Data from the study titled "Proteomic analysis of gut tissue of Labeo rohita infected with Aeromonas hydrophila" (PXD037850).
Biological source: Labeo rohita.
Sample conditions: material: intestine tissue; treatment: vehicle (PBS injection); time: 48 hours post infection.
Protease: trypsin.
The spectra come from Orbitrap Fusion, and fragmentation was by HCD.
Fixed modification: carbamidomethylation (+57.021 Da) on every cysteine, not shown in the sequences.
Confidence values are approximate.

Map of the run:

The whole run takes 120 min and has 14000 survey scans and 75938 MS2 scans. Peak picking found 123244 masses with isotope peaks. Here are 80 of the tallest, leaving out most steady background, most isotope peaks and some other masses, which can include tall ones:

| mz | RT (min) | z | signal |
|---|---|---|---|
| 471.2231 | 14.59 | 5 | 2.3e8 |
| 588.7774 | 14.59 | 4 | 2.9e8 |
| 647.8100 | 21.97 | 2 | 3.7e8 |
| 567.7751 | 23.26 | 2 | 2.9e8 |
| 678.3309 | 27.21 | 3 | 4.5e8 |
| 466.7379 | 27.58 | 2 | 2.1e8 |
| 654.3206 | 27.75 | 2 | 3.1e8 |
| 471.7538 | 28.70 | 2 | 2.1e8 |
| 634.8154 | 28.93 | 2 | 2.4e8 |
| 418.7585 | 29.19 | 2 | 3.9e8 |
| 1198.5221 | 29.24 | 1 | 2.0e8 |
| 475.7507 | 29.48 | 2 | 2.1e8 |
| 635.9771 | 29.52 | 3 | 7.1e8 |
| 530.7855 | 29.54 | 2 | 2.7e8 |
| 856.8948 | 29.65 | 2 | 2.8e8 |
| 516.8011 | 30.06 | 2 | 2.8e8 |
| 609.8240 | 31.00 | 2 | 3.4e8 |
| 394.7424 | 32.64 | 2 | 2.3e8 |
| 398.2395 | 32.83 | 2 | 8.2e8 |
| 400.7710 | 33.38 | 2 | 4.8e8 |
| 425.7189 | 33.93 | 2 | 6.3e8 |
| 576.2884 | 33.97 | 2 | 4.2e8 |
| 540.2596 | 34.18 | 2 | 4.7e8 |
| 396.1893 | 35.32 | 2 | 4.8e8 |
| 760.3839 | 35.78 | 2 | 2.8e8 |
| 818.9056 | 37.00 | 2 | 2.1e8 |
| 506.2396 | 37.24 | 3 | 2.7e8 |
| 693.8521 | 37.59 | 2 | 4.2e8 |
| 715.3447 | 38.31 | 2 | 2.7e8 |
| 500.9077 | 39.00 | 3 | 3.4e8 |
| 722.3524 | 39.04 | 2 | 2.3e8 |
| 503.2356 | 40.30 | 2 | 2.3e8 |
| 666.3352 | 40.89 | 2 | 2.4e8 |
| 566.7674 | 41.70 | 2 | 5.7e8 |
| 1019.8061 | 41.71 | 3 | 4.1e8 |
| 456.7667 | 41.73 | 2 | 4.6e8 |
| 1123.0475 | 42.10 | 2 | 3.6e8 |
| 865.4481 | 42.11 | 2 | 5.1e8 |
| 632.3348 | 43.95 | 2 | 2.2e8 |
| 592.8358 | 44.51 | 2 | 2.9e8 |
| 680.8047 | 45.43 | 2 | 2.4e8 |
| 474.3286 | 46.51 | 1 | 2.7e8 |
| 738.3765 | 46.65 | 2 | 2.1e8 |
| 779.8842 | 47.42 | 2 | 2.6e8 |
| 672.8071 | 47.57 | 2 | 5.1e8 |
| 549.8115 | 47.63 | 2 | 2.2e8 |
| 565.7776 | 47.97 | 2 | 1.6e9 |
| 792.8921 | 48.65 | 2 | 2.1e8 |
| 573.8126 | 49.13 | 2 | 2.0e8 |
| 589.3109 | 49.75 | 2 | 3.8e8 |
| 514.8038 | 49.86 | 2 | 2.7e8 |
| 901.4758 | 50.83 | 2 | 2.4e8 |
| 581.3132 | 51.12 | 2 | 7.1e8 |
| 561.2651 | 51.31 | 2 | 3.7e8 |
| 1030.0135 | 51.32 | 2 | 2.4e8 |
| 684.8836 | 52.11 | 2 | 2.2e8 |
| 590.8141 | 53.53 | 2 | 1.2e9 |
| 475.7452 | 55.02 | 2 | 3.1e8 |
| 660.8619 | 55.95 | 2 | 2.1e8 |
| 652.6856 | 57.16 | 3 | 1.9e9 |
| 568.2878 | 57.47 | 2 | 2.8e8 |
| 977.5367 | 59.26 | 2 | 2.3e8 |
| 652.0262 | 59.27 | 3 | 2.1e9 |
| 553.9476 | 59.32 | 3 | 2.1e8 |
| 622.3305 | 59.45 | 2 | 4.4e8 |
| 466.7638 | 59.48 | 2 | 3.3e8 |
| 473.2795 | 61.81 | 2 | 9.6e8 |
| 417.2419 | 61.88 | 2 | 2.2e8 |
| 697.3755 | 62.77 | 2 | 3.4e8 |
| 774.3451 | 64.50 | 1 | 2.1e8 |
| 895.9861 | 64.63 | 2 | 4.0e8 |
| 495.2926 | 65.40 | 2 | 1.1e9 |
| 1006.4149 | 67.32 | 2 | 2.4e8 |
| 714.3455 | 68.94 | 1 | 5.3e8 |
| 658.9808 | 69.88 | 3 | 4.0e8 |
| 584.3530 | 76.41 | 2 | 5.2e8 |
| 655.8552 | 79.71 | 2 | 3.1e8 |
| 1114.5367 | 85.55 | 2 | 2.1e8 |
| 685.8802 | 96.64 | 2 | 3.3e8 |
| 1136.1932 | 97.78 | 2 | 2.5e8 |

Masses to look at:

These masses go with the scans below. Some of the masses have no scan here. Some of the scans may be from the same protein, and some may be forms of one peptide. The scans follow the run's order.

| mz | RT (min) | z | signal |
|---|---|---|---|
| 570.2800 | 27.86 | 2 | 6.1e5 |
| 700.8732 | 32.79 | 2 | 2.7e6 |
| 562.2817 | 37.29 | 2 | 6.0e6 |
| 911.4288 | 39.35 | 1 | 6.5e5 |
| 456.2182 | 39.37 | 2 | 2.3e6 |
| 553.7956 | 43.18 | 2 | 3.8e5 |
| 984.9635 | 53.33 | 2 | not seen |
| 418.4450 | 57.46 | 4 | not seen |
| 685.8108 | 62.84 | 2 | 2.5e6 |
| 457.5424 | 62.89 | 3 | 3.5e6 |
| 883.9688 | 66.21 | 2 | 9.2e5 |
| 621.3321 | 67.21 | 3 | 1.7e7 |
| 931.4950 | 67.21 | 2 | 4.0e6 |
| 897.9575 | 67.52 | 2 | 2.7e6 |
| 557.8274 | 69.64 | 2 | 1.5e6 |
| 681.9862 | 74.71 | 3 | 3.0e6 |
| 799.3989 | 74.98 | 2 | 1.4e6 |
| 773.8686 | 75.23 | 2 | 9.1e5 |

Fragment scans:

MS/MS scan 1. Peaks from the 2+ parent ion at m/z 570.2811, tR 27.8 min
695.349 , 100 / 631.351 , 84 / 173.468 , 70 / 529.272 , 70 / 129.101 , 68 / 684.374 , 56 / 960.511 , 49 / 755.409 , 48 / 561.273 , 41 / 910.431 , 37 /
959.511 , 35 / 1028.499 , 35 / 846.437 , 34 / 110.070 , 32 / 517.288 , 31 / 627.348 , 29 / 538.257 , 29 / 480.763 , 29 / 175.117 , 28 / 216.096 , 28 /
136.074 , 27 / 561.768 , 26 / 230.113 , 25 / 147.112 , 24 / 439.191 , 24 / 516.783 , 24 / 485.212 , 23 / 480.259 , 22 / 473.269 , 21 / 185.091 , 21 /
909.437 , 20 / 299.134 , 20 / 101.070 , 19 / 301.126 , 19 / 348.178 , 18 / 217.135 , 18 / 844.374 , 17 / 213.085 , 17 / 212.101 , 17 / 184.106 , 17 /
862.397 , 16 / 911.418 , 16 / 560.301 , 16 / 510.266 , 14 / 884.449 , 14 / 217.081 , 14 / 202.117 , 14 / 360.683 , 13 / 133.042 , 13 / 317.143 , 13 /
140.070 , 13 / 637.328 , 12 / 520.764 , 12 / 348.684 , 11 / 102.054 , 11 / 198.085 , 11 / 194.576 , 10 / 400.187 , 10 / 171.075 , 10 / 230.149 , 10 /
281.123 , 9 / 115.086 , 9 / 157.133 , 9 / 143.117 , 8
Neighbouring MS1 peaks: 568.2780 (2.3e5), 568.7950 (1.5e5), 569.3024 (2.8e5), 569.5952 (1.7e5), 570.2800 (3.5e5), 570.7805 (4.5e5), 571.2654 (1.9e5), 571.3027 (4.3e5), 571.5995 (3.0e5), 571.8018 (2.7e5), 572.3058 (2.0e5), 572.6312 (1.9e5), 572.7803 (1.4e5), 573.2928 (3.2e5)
Call: QTSQPIYM[+15.9949]R (confidence 0.95)
Peak labels: {"101.070": "a1", "136.074": "Y immonium", "175.117": "y1", "202.117": "a2", "212.101": "b2-H2O", "213.085": "b2-NH3", "230.113": "b2", "299.134": "b3-H2O", "317.143": "b3", "348.178": "y5^2", "485.212": "y3", "561.273": "precursor-H2O^2", "561.768": "precursor-NH3^2", "631.351": "y5-CH4SO", "637.328": "b6-H2O", "695.349": "y5", "846.437": "y7-CH4SO", "910.431": "y7"}

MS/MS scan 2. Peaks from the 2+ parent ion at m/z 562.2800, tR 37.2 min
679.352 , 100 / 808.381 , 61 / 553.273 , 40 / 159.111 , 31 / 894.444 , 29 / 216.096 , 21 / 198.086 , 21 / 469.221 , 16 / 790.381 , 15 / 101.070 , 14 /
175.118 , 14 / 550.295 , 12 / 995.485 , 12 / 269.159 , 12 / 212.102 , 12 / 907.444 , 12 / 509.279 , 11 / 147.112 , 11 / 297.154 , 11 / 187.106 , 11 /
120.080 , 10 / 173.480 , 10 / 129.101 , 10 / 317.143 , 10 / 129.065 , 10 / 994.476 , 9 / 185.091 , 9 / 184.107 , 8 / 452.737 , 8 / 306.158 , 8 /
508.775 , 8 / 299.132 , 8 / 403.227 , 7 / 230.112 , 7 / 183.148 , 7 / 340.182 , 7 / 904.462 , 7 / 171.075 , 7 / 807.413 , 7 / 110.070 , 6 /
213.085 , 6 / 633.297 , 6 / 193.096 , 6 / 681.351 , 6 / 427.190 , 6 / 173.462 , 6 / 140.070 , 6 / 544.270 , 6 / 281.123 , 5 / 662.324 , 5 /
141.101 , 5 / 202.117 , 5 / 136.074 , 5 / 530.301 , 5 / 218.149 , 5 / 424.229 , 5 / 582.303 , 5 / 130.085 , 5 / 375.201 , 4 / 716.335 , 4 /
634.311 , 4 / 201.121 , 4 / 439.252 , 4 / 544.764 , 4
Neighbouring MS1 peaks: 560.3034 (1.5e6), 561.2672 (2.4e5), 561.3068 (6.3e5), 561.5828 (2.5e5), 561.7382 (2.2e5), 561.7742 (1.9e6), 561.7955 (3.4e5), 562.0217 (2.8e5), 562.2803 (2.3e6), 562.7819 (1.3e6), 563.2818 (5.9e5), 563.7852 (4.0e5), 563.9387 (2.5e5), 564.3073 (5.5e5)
Against scan 1, the neutral mass is about 16.00 Da lighter. Shared peaks include scan 1's b2, b3 and y1. Moved by the same mass, divided by the ion's charge: scan 1's y3 to 469.221, y5 to 679.352, y5^2 to 340.182, y7 to 894.444.
Call: QTSQPIYMR (confidence 0.99)
Peak labels: {"101.070": "a1", "136.074": "Y immonium", "175.118": "y1", "202.117": "a2", "212.102": "b2-H2O", "213.085": "b2-NH3", "230.112": "b2", "299.132": "b3-H2O", "306.158": "y2", "317.143": "b3", "340.182": "y5^2", "427.190": "b4-H2O", "469.221": "y3", "553.273": "precursor-H2O^2", "582.303": "y4", "662.324": "y5-NH3", "679.352": "y5", "790.381": "y6-NH3", "807.413": "y6", "894.444": "y7", "995.485": "y8"}
Probably mixed in: GASVEEFNAAK (2+), giving b2 129.065, y1 147.112, b3 216.096, y2 218.149, y4 403.227, y5 550.295, y7 808.381, y8 907.444, y9 994.476

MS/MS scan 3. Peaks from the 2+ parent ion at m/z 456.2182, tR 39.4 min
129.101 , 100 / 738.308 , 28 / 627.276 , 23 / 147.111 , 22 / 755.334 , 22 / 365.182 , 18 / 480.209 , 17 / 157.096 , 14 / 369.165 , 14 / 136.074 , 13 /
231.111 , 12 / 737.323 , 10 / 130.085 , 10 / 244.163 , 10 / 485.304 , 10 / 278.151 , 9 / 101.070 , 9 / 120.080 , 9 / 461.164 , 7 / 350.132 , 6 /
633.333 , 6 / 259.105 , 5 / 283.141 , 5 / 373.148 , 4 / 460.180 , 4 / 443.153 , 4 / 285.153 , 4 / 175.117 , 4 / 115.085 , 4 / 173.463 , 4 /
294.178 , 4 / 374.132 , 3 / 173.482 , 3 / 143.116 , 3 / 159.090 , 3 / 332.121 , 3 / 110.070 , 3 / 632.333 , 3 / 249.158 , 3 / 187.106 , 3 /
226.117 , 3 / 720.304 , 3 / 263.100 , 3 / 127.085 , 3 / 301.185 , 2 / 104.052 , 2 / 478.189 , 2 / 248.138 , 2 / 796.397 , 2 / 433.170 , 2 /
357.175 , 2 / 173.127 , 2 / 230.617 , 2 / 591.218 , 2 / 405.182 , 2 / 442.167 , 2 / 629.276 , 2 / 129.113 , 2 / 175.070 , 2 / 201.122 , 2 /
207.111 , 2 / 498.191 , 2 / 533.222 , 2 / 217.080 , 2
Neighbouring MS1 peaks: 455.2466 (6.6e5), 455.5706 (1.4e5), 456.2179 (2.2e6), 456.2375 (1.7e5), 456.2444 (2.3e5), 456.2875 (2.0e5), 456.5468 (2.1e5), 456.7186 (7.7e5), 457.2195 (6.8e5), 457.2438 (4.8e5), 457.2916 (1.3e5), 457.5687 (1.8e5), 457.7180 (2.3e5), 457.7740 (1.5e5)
Call: GVQFDSMK (confidence 0.95)
Peak labels: {"101.070": "Q immonium", "104.052": "M immonium", "120.080": "F immonium", "129.101": "a2", "130.085": "y1-NH3", "147.111": "y1", "157.096": "b2", "263.100": "int. FD", "278.151": "y2", "285.153": "b3", "332.121": "int. FDS-H2O", "350.132": "int. FDS", "365.182": "y3", "369.165": "y6-H2O^2", "478.189": "int. QFDS", "480.209": "y4", "627.276": "y5", "737.323": "y6-H2O", "738.308": "y6-NH3", "755.334": "y6"}

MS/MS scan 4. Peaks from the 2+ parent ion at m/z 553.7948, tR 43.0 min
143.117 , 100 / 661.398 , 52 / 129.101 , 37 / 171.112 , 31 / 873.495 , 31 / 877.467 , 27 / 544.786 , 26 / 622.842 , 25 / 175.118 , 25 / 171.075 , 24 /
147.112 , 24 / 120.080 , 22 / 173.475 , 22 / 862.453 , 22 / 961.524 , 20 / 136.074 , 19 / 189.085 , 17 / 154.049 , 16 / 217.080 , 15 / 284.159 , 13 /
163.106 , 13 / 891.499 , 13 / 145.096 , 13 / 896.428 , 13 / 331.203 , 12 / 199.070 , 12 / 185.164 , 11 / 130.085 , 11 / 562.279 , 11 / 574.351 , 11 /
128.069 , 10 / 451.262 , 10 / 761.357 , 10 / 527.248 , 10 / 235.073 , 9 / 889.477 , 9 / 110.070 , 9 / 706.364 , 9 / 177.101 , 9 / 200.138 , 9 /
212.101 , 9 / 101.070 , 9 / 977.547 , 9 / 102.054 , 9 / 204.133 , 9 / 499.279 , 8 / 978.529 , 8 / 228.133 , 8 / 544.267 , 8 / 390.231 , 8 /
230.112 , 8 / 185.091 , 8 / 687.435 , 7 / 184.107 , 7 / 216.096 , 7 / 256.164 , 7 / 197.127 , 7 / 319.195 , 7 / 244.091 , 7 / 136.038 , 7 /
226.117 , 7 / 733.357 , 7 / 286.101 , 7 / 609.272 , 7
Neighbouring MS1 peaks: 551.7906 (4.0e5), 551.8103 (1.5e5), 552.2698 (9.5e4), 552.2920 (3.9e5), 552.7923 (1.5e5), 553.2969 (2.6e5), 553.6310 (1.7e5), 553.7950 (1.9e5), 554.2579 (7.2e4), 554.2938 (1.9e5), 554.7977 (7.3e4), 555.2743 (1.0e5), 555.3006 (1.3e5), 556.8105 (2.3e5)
Call: QTSEPIYIR (confidence 0.99)
Peak labels: {"101.070": "a1", "102.054": "E immonium", "136.074": "Y immonium", "175.118": "y1", "212.101": "b2-H2O", "230.112": "b2", "331.203": "y5^2", "451.262": "y3", "544.786": "precursor-H2O^2", "661.398": "y5", "877.467": "y7"}
Probably mixed in: SM[+15.9949]GEIAALTAK (2+), giving y1 147.112, b2 235.073, y3 319.195, y6 574.351, y7 687.435, y9 873.495

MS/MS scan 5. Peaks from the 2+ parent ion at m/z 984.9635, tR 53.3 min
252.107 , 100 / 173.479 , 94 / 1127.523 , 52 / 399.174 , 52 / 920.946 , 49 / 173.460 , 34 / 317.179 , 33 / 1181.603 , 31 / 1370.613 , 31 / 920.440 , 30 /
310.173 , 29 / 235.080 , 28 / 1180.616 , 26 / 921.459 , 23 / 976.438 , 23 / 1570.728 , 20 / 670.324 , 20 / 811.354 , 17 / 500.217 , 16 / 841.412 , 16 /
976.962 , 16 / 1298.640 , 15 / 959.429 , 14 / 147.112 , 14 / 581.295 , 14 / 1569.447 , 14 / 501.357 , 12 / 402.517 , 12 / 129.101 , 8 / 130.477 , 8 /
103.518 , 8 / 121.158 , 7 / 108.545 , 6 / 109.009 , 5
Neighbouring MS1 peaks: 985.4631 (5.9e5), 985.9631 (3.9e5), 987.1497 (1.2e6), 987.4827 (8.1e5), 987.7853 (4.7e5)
Call: NHFTVAQNEQFDEVYK (confidence 0.90)
Peak labels: {"129.101": "y1-H2O", "147.112": "y1", "235.080": "b2-NH3", "252.107": "b2", "310.173": "y2", "399.174": "b3", "500.217": "b4", "670.324": "b6", "976.438": "precursor-NH3^2", "1370.613": "y11", "1570.728": "y13"}

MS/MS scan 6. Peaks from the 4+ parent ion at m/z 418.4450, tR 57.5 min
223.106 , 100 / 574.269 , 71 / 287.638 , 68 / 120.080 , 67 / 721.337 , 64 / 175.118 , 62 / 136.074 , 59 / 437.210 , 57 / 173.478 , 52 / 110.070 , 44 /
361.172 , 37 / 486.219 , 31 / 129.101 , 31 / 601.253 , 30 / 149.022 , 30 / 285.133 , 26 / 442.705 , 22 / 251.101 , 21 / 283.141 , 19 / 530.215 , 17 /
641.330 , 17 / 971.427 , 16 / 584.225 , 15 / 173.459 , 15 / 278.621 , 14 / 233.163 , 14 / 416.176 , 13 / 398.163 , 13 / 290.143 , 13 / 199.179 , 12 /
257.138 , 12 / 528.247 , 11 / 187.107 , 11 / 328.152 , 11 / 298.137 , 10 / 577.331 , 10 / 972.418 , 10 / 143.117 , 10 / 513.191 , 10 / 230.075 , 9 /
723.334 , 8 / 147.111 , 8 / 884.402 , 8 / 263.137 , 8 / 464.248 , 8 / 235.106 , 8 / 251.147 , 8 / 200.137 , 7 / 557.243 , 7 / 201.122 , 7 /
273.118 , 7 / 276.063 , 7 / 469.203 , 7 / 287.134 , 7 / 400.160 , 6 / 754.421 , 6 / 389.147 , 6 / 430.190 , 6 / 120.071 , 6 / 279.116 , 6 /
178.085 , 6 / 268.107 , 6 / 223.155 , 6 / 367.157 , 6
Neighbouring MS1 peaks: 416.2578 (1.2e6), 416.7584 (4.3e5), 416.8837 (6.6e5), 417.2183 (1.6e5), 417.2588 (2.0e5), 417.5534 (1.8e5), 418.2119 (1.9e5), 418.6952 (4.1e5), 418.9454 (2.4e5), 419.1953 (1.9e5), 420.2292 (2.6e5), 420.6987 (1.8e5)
Call: N[+0.9840]GKDNAVSYFHFDR (confidence 0.90)
Peak labels: {"110.070": "H immonium", "120.080": "F immonium", "136.074": "Y immonium", "175.118": "y1", "187.107": "int. VS", "223.106": "int. SY-CO", "230.075": "int. DN", "251.101": "int. SY", "257.138": "int. FH-CO", "273.118": "y2-NH3", "283.141": "b3-H2O", "285.133": "int. FH", "287.638": "y4^2", "290.143": "y2", "361.172": "y5^2", "398.163": "b4-H2O", "400.160": "int. HFD", "416.176": "b4", "437.210": "y3", "442.705": "y6^2", "486.219": "y7^2", "513.191": "b5-NH3", "530.215": "b5", "557.243": "y4-NH3", "574.269": "y4", "584.225": "b6-NH3", "601.253": "b6", "721.337": "y5", "884.402": "y6", "971.427": "y7"}

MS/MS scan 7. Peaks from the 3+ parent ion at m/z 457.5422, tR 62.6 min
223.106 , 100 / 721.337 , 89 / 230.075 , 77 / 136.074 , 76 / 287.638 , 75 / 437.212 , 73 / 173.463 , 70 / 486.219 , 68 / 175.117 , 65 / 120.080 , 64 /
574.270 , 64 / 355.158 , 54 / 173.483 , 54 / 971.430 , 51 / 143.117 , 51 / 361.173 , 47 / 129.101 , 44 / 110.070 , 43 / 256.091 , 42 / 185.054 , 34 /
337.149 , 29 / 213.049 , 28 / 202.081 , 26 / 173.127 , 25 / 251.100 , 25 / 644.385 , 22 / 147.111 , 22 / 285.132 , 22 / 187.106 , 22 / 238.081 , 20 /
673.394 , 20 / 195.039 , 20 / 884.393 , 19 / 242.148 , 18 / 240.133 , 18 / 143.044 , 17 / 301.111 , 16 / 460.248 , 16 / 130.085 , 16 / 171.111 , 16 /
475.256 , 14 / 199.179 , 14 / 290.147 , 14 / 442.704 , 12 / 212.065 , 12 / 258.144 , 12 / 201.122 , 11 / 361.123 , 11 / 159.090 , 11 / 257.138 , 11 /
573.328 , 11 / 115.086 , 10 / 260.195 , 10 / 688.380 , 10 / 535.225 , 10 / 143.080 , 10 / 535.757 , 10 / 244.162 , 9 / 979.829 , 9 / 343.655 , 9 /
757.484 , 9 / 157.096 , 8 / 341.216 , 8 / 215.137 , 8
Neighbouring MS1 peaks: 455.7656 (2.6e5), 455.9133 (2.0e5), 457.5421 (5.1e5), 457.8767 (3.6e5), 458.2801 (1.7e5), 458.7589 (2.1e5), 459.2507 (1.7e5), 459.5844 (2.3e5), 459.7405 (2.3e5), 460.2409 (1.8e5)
Against scan 6, the neutral mass is about 300.15 Da lighter. Shared peaks include that scan's y4, y4^2, y5, y5^2, y6, y6^2, y7 and y7^2. Moved by the same mass: scan 6's b5 to 230.075 (b2 here), b6 to 301.111 (b3 here).
Call: DNAVSYFHFDR (confidence 0.99)
Peak labels: {"110.070": "H immonium", "120.080": "F immonium", "136.074": "Y immonium", "143.117": "int. AV-CO", "171.111": "int. AV", "175.117": "y1", "187.106": "int. VS", "202.081": "a2", "212.065": "b2-H2O", "213.049": "b2-NH3", "223.106": "int. SY-CO", "230.075": "b2", "240.133": "int. AVS-H2O", "251.100": "int. SY", "257.138": "int. FH-CO", "258.144": "int. AVS", "285.132": "int. FH", "287.638": "y4^2", "290.147": "y2", "301.111": "b3", "361.173": "y5^2", "437.212": "y3", "442.704": "y6^2", "486.219": "y7^2", "535.225": "int. SYFH", "535.757": "y8^2", "574.270": "y4", "721.337": "y5", "884.393": "y6", "971.430": "y7"}

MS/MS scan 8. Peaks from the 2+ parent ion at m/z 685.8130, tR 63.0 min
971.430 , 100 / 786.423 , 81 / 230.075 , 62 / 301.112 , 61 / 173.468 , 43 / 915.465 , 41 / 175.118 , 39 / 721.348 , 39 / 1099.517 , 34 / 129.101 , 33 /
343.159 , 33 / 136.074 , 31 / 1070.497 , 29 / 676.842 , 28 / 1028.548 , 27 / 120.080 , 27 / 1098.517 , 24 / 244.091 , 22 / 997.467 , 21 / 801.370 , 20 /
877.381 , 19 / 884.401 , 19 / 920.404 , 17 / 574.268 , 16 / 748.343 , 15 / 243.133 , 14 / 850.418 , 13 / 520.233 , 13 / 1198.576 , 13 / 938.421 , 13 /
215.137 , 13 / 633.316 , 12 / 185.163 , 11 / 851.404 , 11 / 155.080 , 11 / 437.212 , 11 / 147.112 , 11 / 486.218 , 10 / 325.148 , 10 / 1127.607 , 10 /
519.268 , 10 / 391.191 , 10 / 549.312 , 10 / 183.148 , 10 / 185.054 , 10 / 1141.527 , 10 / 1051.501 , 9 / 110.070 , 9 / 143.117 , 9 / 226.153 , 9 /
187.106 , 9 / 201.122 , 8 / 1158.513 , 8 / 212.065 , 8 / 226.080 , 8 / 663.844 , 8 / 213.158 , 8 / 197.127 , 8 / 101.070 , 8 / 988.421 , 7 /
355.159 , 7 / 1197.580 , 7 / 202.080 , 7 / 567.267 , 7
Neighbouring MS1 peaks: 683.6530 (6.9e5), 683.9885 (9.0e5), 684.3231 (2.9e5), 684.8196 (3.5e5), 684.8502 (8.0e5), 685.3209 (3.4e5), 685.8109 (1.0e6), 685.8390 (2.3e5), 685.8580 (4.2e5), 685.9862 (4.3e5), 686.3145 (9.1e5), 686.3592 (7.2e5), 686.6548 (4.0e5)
Same neutral mass as scan 7, in a different charge state and at about the same time. The peaks in common include that scan's b2, b3, y1, y3, y4, y6, y7 and y7^2.
Call: DNAVSYFHFDR (confidence 0.99)
Peak labels: {"110.070": "H immonium", "120.080": "F immonium", "136.074": "Y immonium", "175.118": "y1", "202.080": "a2", "212.065": "b2-H2O", "230.075": "b2", "301.112": "b3", "437.212": "y3", "486.218": "y7^2", "574.268": "y4", "884.401": "y6", "971.430": "y7", "1070.497": "y8", "1141.527": "y9"}
Probably mixed in: QDVIEPAVCALR (2+), giving b2 244.091, b3 343.159, y4 519.268, y7 786.423, y8 915.465, y9 1028.548

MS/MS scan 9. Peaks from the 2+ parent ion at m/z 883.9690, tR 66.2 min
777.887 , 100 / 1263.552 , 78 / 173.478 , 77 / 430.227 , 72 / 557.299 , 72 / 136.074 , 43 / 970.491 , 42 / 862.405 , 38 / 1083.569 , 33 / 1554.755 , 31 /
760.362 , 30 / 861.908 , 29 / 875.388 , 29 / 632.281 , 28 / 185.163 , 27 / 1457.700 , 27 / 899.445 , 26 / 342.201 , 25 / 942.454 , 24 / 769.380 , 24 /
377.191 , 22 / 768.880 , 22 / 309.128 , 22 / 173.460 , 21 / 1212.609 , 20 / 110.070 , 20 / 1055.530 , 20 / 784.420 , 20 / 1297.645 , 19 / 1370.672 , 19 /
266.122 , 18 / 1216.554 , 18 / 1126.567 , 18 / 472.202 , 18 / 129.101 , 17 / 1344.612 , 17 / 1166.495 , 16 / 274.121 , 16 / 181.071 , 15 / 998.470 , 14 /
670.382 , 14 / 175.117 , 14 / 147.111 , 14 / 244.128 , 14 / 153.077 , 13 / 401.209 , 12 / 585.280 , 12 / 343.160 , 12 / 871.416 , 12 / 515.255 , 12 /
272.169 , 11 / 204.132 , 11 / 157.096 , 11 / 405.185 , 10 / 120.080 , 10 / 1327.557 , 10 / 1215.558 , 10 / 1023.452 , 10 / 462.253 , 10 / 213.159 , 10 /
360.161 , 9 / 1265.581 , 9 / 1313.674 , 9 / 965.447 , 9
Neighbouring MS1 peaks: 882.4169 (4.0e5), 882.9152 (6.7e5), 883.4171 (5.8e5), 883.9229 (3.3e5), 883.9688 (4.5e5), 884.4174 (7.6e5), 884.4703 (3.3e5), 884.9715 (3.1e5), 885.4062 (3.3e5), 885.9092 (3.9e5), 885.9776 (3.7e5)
Call: VIPSGTELADNLPTSPR (confidence 0.99)
Peak labels: {"175.117": "y1", "185.163": "a2", "213.159": "b2", "272.169": "y2", "343.160": "int. DNL", "472.202": "int. PSGTE", "557.299": "y5", "585.280": "int. PSGTEL", "670.382": "y6", "768.880": "y15-H2O^2", "769.380": "y15-NH3^2", "777.887": "y15^2", "784.420": "y7", "899.445": "y8", "970.491": "y9", "1083.569": "y10", "1212.609": "y11", "1313.674": "y12", "1370.672": "y13", "1457.700": "y14", "1554.755": "y15"}

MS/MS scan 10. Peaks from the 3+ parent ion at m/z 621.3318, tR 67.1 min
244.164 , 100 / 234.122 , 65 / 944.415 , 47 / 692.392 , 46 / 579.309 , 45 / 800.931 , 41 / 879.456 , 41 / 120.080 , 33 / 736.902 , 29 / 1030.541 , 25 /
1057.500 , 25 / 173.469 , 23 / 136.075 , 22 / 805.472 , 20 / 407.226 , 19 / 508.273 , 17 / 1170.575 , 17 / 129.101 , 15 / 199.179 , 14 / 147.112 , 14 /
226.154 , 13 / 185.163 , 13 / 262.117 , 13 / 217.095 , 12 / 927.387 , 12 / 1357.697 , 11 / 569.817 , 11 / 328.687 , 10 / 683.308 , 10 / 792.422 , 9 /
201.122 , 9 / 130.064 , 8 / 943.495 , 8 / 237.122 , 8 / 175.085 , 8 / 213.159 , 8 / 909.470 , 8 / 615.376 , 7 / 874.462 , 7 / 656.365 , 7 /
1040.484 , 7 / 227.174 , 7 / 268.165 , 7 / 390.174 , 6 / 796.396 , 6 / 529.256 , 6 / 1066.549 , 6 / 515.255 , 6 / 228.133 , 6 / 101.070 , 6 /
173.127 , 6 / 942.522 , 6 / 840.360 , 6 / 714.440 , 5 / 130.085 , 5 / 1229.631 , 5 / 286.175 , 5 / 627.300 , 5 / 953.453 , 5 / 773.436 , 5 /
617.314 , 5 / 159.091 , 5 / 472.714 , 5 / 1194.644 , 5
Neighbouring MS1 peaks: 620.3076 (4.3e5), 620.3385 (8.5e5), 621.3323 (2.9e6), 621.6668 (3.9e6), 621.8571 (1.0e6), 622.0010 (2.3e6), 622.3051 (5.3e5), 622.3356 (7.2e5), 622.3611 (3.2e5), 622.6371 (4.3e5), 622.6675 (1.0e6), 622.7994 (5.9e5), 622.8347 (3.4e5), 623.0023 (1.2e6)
Call: NFQARPDDILIATYPK (confidence 0.99)
Peak labels: {"101.070": "Q immonium", "120.080": "F immonium", "129.101": "y1-H2O", "130.085": "y1-NH3", "136.075": "Y immonium", "147.112": "y1", "199.179": "int. IL-CO", "226.154": "y2-H2O", "227.174": "int. IL", "234.122": "a2", "244.164": "y2", "262.117": "b2", "268.165": "int. IAT-H2O", "286.175": "int. IAT", "390.174": "b3", "407.226": "y3", "472.714": "b8^2", "508.273": "y4", "529.256": "b9^2", "579.309": "y5", "617.314": "b5", "692.392": "y6", "736.902": "y13^2", "792.422": "y14-NH3^2", "800.931": "y14^2", "805.472": "y7", "874.462": "y15^2", "927.387": "b8-NH3", "944.415": "b8", "1057.500": "b9", "1170.575": "b10"}

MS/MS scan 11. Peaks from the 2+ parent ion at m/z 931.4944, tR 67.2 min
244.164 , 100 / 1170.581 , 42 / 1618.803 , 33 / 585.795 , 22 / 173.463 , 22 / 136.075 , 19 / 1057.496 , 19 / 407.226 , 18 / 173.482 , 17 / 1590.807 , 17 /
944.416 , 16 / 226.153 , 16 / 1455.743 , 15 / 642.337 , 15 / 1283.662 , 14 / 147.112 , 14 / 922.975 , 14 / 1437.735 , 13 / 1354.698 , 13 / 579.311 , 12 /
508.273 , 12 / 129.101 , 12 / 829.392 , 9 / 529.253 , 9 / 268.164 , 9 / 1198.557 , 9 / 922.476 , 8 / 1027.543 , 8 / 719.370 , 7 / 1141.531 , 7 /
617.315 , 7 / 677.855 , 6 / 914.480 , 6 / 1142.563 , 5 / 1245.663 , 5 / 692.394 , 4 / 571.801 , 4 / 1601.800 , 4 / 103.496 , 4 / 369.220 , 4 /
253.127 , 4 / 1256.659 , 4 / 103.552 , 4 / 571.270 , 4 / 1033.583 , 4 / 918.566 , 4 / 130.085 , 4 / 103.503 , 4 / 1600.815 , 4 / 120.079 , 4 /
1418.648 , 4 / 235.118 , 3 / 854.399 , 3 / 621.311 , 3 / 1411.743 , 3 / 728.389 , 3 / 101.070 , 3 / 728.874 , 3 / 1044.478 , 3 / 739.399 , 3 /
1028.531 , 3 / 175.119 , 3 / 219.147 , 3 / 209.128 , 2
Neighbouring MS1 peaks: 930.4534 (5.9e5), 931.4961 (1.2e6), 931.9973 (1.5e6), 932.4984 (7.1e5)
Same neutral mass as scan 10, in a different charge state and at about the same time. The peaks in common include scan 10's b9^2, b10, y1, y2, y3, y4, y5 and y6.
Call: NFQARPDDILIATYPK (confidence 0.99)
Peak labels: {"101.070": "Q immonium", "120.079": "F immonium", "129.101": "y1-H2O", "130.085": "y1-NH3", "136.075": "Y immonium", "147.112": "y1", "226.153": "y2-H2O", "244.164": "y2", "407.226": "y3", "508.273": "y4", "529.253": "b9^2", "579.311": "y5", "585.795": "b10^2", "617.315": "b5", "642.337": "b11^2", "677.855": "b12^2", "692.394": "y6", "719.370": "b13-H2O^2", "829.392": "b7", "918.566": "y8", "922.476": "precursor-H2O^2", "922.975": "precursor-NH3^2", "944.416": "b8", "1033.583": "y9", "1057.496": "b9", "1170.581": "b10", "1245.663": "y11", "1283.662": "b11", "1354.698": "b12", "1437.735": "b13-H2O", "1455.743": "b13", "1590.807": "a14", "1600.815": "b14-H2O", "1601.800": "b14-NH3", "1618.803": "b14"}

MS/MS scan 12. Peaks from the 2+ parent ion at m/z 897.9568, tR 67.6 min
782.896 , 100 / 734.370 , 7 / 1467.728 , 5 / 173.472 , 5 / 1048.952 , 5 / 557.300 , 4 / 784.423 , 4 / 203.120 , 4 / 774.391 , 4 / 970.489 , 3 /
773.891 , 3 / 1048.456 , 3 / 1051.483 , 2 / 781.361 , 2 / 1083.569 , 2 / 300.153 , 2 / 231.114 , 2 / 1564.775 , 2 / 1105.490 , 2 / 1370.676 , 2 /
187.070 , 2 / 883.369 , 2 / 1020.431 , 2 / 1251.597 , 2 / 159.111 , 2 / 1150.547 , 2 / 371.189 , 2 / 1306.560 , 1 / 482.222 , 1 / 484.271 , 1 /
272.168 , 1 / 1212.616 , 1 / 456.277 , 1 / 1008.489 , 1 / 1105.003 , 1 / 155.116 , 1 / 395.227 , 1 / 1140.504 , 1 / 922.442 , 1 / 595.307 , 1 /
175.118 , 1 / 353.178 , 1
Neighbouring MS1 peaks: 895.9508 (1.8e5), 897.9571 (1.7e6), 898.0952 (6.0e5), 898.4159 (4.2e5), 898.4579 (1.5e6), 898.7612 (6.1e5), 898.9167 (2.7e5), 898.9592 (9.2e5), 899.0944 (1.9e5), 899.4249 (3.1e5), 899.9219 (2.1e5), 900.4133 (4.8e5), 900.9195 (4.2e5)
Call: VMPPGTELADNLPTSPR (confidence 0.99)
Peak labels: {"175.118": "y1", "187.070": "int. AD", "203.120": "a2", "231.114": "b2", "272.168": "y2", "300.153": "int. LAD", "353.178": "int. PPGT", "482.222": "int. PPGTE", "557.300": "y5", "595.307": "int. PPGTEL", "734.370": "y14^2", "773.891": "y15-H2O^2", "774.391": "y15-NH3^2", "782.896": "y15^2", "784.423": "y7", "970.489": "y9", "1083.569": "y10", "1212.616": "y11", "1370.676": "y13", "1467.728": "y14", "1564.775": "y15"}

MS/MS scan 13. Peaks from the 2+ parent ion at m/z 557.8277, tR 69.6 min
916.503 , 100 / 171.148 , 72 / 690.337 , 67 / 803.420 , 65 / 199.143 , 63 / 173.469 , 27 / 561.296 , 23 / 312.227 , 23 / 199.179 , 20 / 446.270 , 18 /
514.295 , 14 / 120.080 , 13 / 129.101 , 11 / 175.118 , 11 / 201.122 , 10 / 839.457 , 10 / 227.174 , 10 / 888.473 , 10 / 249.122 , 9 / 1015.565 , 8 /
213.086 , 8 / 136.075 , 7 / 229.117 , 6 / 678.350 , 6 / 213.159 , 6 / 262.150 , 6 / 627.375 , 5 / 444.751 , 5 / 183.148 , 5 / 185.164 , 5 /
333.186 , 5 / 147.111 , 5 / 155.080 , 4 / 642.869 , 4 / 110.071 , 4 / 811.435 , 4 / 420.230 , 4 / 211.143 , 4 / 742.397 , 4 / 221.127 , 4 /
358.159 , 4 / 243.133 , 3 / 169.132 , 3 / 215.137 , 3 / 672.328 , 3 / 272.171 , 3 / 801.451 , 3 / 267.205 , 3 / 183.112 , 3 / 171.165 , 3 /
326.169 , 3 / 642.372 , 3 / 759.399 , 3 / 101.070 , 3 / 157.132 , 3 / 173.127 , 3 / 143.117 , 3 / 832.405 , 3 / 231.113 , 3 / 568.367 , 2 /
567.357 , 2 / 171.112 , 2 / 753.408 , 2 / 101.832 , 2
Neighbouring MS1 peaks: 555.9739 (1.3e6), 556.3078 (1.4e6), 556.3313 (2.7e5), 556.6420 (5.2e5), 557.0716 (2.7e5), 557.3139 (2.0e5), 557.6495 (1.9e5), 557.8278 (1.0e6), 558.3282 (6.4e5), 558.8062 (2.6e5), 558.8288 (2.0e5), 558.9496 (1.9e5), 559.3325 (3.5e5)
Call: VVLLEDLASR (confidence 0.99)
Peak labels: {"171.148": "a2", "175.118": "y1", "185.164": "int. VL-CO", "199.143": "b2", "199.179": "int. LL-CO", "201.122": "int. DL-CO", "213.159": "int. VL", "215.137": "int. LE-CO", "227.174": "int. LL", "229.117": "int. DL", "243.133": "int. LE", "262.150": "y2", "312.227": "b3", "333.186": "y3", "358.159": "int. LED", "446.270": "y4", "561.296": "y5", "672.328": "y6-H2O", "690.337": "y6", "803.420": "y7", "916.503": "y8", "1015.565": "y9"}

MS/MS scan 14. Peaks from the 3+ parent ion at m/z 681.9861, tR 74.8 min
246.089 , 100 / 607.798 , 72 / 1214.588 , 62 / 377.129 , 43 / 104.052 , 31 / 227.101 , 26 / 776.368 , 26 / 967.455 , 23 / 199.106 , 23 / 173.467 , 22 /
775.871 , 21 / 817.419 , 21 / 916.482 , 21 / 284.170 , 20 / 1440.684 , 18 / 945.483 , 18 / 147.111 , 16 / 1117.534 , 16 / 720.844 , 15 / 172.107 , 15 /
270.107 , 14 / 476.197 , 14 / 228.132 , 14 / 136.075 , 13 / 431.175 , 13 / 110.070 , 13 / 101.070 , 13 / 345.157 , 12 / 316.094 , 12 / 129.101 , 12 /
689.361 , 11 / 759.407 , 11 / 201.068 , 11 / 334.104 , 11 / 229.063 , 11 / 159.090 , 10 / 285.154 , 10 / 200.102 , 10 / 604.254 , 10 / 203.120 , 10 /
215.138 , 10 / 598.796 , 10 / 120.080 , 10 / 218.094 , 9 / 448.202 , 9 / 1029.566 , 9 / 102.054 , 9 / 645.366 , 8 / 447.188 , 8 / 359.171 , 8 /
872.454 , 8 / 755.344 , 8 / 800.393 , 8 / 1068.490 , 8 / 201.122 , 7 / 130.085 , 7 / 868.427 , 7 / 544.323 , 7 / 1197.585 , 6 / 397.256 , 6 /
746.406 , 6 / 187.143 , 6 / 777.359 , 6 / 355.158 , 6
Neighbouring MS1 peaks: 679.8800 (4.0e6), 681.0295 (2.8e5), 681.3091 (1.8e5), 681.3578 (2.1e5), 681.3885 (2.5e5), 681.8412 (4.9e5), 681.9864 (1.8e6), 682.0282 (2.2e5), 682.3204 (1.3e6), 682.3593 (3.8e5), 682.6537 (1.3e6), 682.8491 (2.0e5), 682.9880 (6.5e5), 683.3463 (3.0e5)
Call: MNMVQPEPGDWNTFLHK (confidence 0.99)
Peak labels: {"101.070": "Q immonium", "102.054": "E immonium", "104.052": "M immonium", "110.070": "H immonium", "120.080": "F immonium", "129.101": "y1-H2O", "130.085": "y1-NH3", "147.111": "y1", "159.090": "W immonium", "199.106": "int. PE-CO", "218.094": "a2", "227.101": "int. PE", "228.132": "int. VQ", "229.063": "b2-NH3", "246.089": "b2", "270.107": "int. PGD", "284.170": "y2", "345.157": "int. NMV", "355.158": "int. QPE", "359.171": "int. MVQ", "377.129": "b3", "397.256": "y3", "448.202": "a4", "476.197": "b4", "544.323": "y4", "598.796": "y10-H2O^2", "604.254": "b5", "607.798": "y10^2", "645.366": "y5", "720.844": "y12^2", "759.407": "y6", "775.871": "y13-H2O^2", "776.368": "y13-NH3^2", "945.483": "y7", "1117.534": "y9", "1214.588": "y10", "1440.684": "y12"}

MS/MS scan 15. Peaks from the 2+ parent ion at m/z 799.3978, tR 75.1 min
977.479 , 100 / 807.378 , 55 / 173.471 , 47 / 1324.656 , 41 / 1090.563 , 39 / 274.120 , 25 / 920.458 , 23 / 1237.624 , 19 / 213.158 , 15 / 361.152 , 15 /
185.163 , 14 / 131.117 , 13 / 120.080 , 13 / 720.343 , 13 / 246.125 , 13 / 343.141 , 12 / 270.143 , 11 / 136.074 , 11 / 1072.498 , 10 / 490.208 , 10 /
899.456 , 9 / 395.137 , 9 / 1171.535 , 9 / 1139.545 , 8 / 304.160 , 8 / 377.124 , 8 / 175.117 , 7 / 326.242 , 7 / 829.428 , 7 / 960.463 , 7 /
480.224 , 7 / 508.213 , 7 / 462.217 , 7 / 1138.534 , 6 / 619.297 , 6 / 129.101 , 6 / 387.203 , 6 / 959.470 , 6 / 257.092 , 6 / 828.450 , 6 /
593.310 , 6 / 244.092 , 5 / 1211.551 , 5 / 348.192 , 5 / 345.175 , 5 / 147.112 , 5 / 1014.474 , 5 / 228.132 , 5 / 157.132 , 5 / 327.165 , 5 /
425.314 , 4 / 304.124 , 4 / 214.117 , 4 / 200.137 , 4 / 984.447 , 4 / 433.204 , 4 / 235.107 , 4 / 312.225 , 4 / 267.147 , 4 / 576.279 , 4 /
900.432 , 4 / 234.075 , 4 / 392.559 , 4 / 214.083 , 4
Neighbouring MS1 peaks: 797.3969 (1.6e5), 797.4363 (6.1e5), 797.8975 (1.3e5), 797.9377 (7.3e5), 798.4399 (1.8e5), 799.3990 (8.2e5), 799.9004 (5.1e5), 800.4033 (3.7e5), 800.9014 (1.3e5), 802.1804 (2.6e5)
Call: LCSFLGLSTSVEER (confidence 0.99)
Peak labels: {"120.080": "F immonium", "175.117": "y1", "235.107": "int. SF", "246.125": "a2", "274.120": "b2", "304.160": "y2", "343.141": "b3-H2O", "361.152": "b3", "377.124": "int. CSF-H2O", "395.137": "int. CSF", "433.204": "y3", "480.224": "a4", "490.208": "b4-H2O", "508.213": "b4", "619.297": "y5", "720.343": "y6", "807.378": "y7", "920.458": "y8", "959.470": "y9-H2O", "960.463": "y9-NH3", "977.479": "y9", "1090.563": "y10", "1237.624": "y11", "1324.656": "y12"}

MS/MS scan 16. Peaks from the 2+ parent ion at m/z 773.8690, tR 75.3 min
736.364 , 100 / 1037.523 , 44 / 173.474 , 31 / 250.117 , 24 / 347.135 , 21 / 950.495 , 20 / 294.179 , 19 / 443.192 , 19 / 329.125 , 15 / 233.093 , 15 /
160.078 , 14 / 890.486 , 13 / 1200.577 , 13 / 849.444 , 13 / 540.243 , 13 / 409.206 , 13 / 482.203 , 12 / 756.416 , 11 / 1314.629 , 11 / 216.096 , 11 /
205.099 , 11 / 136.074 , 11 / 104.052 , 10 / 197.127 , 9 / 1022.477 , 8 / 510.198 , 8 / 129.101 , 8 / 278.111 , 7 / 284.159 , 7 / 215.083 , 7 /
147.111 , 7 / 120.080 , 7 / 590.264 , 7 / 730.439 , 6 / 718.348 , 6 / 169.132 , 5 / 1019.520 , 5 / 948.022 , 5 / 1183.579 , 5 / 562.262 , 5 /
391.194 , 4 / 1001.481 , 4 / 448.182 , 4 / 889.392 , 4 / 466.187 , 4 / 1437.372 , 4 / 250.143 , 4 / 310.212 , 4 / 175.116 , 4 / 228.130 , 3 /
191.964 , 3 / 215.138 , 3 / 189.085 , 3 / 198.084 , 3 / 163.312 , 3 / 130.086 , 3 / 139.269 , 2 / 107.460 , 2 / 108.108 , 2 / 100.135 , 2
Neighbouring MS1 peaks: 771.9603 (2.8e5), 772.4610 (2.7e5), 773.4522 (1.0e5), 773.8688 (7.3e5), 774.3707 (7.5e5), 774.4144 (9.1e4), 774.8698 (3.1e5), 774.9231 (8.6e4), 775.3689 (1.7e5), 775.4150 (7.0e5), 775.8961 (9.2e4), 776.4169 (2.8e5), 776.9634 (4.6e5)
Call: MTNYSTIPVMDFK (confidence 0.99)
Peak labels: {"104.052": "M immonium", "120.080": "F immonium", "129.101": "y1-H2O", "130.086": "y1-NH3", "136.074": "Y immonium", "147.111": "y1", "169.132": "int. PV-CO", "189.085": "int. ST", "197.127": "int. PV", "198.084": "int. TN-H2O", "205.099": "a2", "215.083": "b2-H2O", "215.138": "int. TI", "216.096": "int. TN", "233.093": "b2", "250.117": "int. NY-CO", "278.111": "int. NY", "294.179": "y2", "310.212": "int. IPV", "329.125": "b3-H2O", "347.135": "b3", "391.194": "y3-H2O", "409.206": "y3", "443.192": "int. PVMD", "466.187": "int. TNYS", "482.203": "a4", "510.198": "b4", "540.243": "y4", "718.348": "y6-H2O", "736.364": "y6", "849.444": "y7", "950.495": "y8", "1019.520": "y9-H2O", "1037.523": "y9", "1200.577": "y10", "1314.629": "y11"}

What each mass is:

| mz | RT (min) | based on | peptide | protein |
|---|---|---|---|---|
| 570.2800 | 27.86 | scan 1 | QTSQPIYM[+15.9949]R | Cytosolic sulfotransferase 3 (A0ABQ8MED1) |
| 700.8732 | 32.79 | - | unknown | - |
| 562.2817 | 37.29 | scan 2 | QTSQPIYMR | Cytosolic sulfotransferase 3 (A0ABQ8MED1) |
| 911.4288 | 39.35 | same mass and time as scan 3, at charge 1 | GVQFDSMK | Cytosolic sulfotransferase 3 (A0ABQ8MED1) |
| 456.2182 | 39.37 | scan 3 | GVQFDSMK | Cytosolic sulfotransferase 3 (A0ABQ8MED1) |
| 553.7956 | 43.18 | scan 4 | QTSEPIYIR | a variant or close relative of Cytosolic sulfotransferase 3 (A0ABQ8MED1) |
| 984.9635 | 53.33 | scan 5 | NHFTVAQNEQFDEVYK | Cytosolic sulfotransferase 3 (A0ABQ8MED1) |
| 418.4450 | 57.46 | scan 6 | N[+0.9840]GKDNAVSYFHFDR | Cytosolic sulfotransferase 3 (A0ABQ8MED1) |
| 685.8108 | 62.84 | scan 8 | DNAVSYFHFDR | Cytosolic sulfotransferase 3 (A0ABQ8MED1) |
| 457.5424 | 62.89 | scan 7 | DNAVSYFHFDR | Cytosolic sulfotransferase 3 (A0ABQ8MED1) |
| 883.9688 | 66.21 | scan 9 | VIPSGTELADNLPTSPR | Cytosolic sulfotransferase 3 (A0ABQ8MED1) |
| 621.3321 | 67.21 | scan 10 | NFQARPDDILIATYPK | Cytosolic sulfotransferase 3 (A0ABQ8MED1) |
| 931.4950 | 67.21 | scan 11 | NFQARPDDILIATYPK | Cytosolic sulfotransferase 3 (A0ABQ8MED1) |
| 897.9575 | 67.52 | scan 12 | VMPPGTELADNLPTSPR | a variant or close relative of Cytosolic sulfotransferase 3 (A0ABQ8MED1) |
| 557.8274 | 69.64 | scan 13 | VVLLEDLASR | DDRGK domain-containing protein 1 (A0ABQ8MR81) |
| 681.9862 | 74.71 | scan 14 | MNMVQPEPGDWNTFLHK | Cytosolic sulfotransferase 3 (A0ABQ8MED1) |
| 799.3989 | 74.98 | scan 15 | LCSFLGLSTSVEER | Cytosolic sulfotransferase 3 (A0ABQ8MED1) |
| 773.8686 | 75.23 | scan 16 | MTNYSTIPVMDFK | Cytosolic sulfotransferase 3 (A0ABQ8MED1) |

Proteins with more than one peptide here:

- Scans 1, 2, 3, 4, 5, 6, 7, 8, 9, 10, 11, 12, 14, 15 and 16: 12 peptides of Cytosolic sulfotransferase 3 (H4Q32_006785, A0ABQ8MED1) or of its close relatives.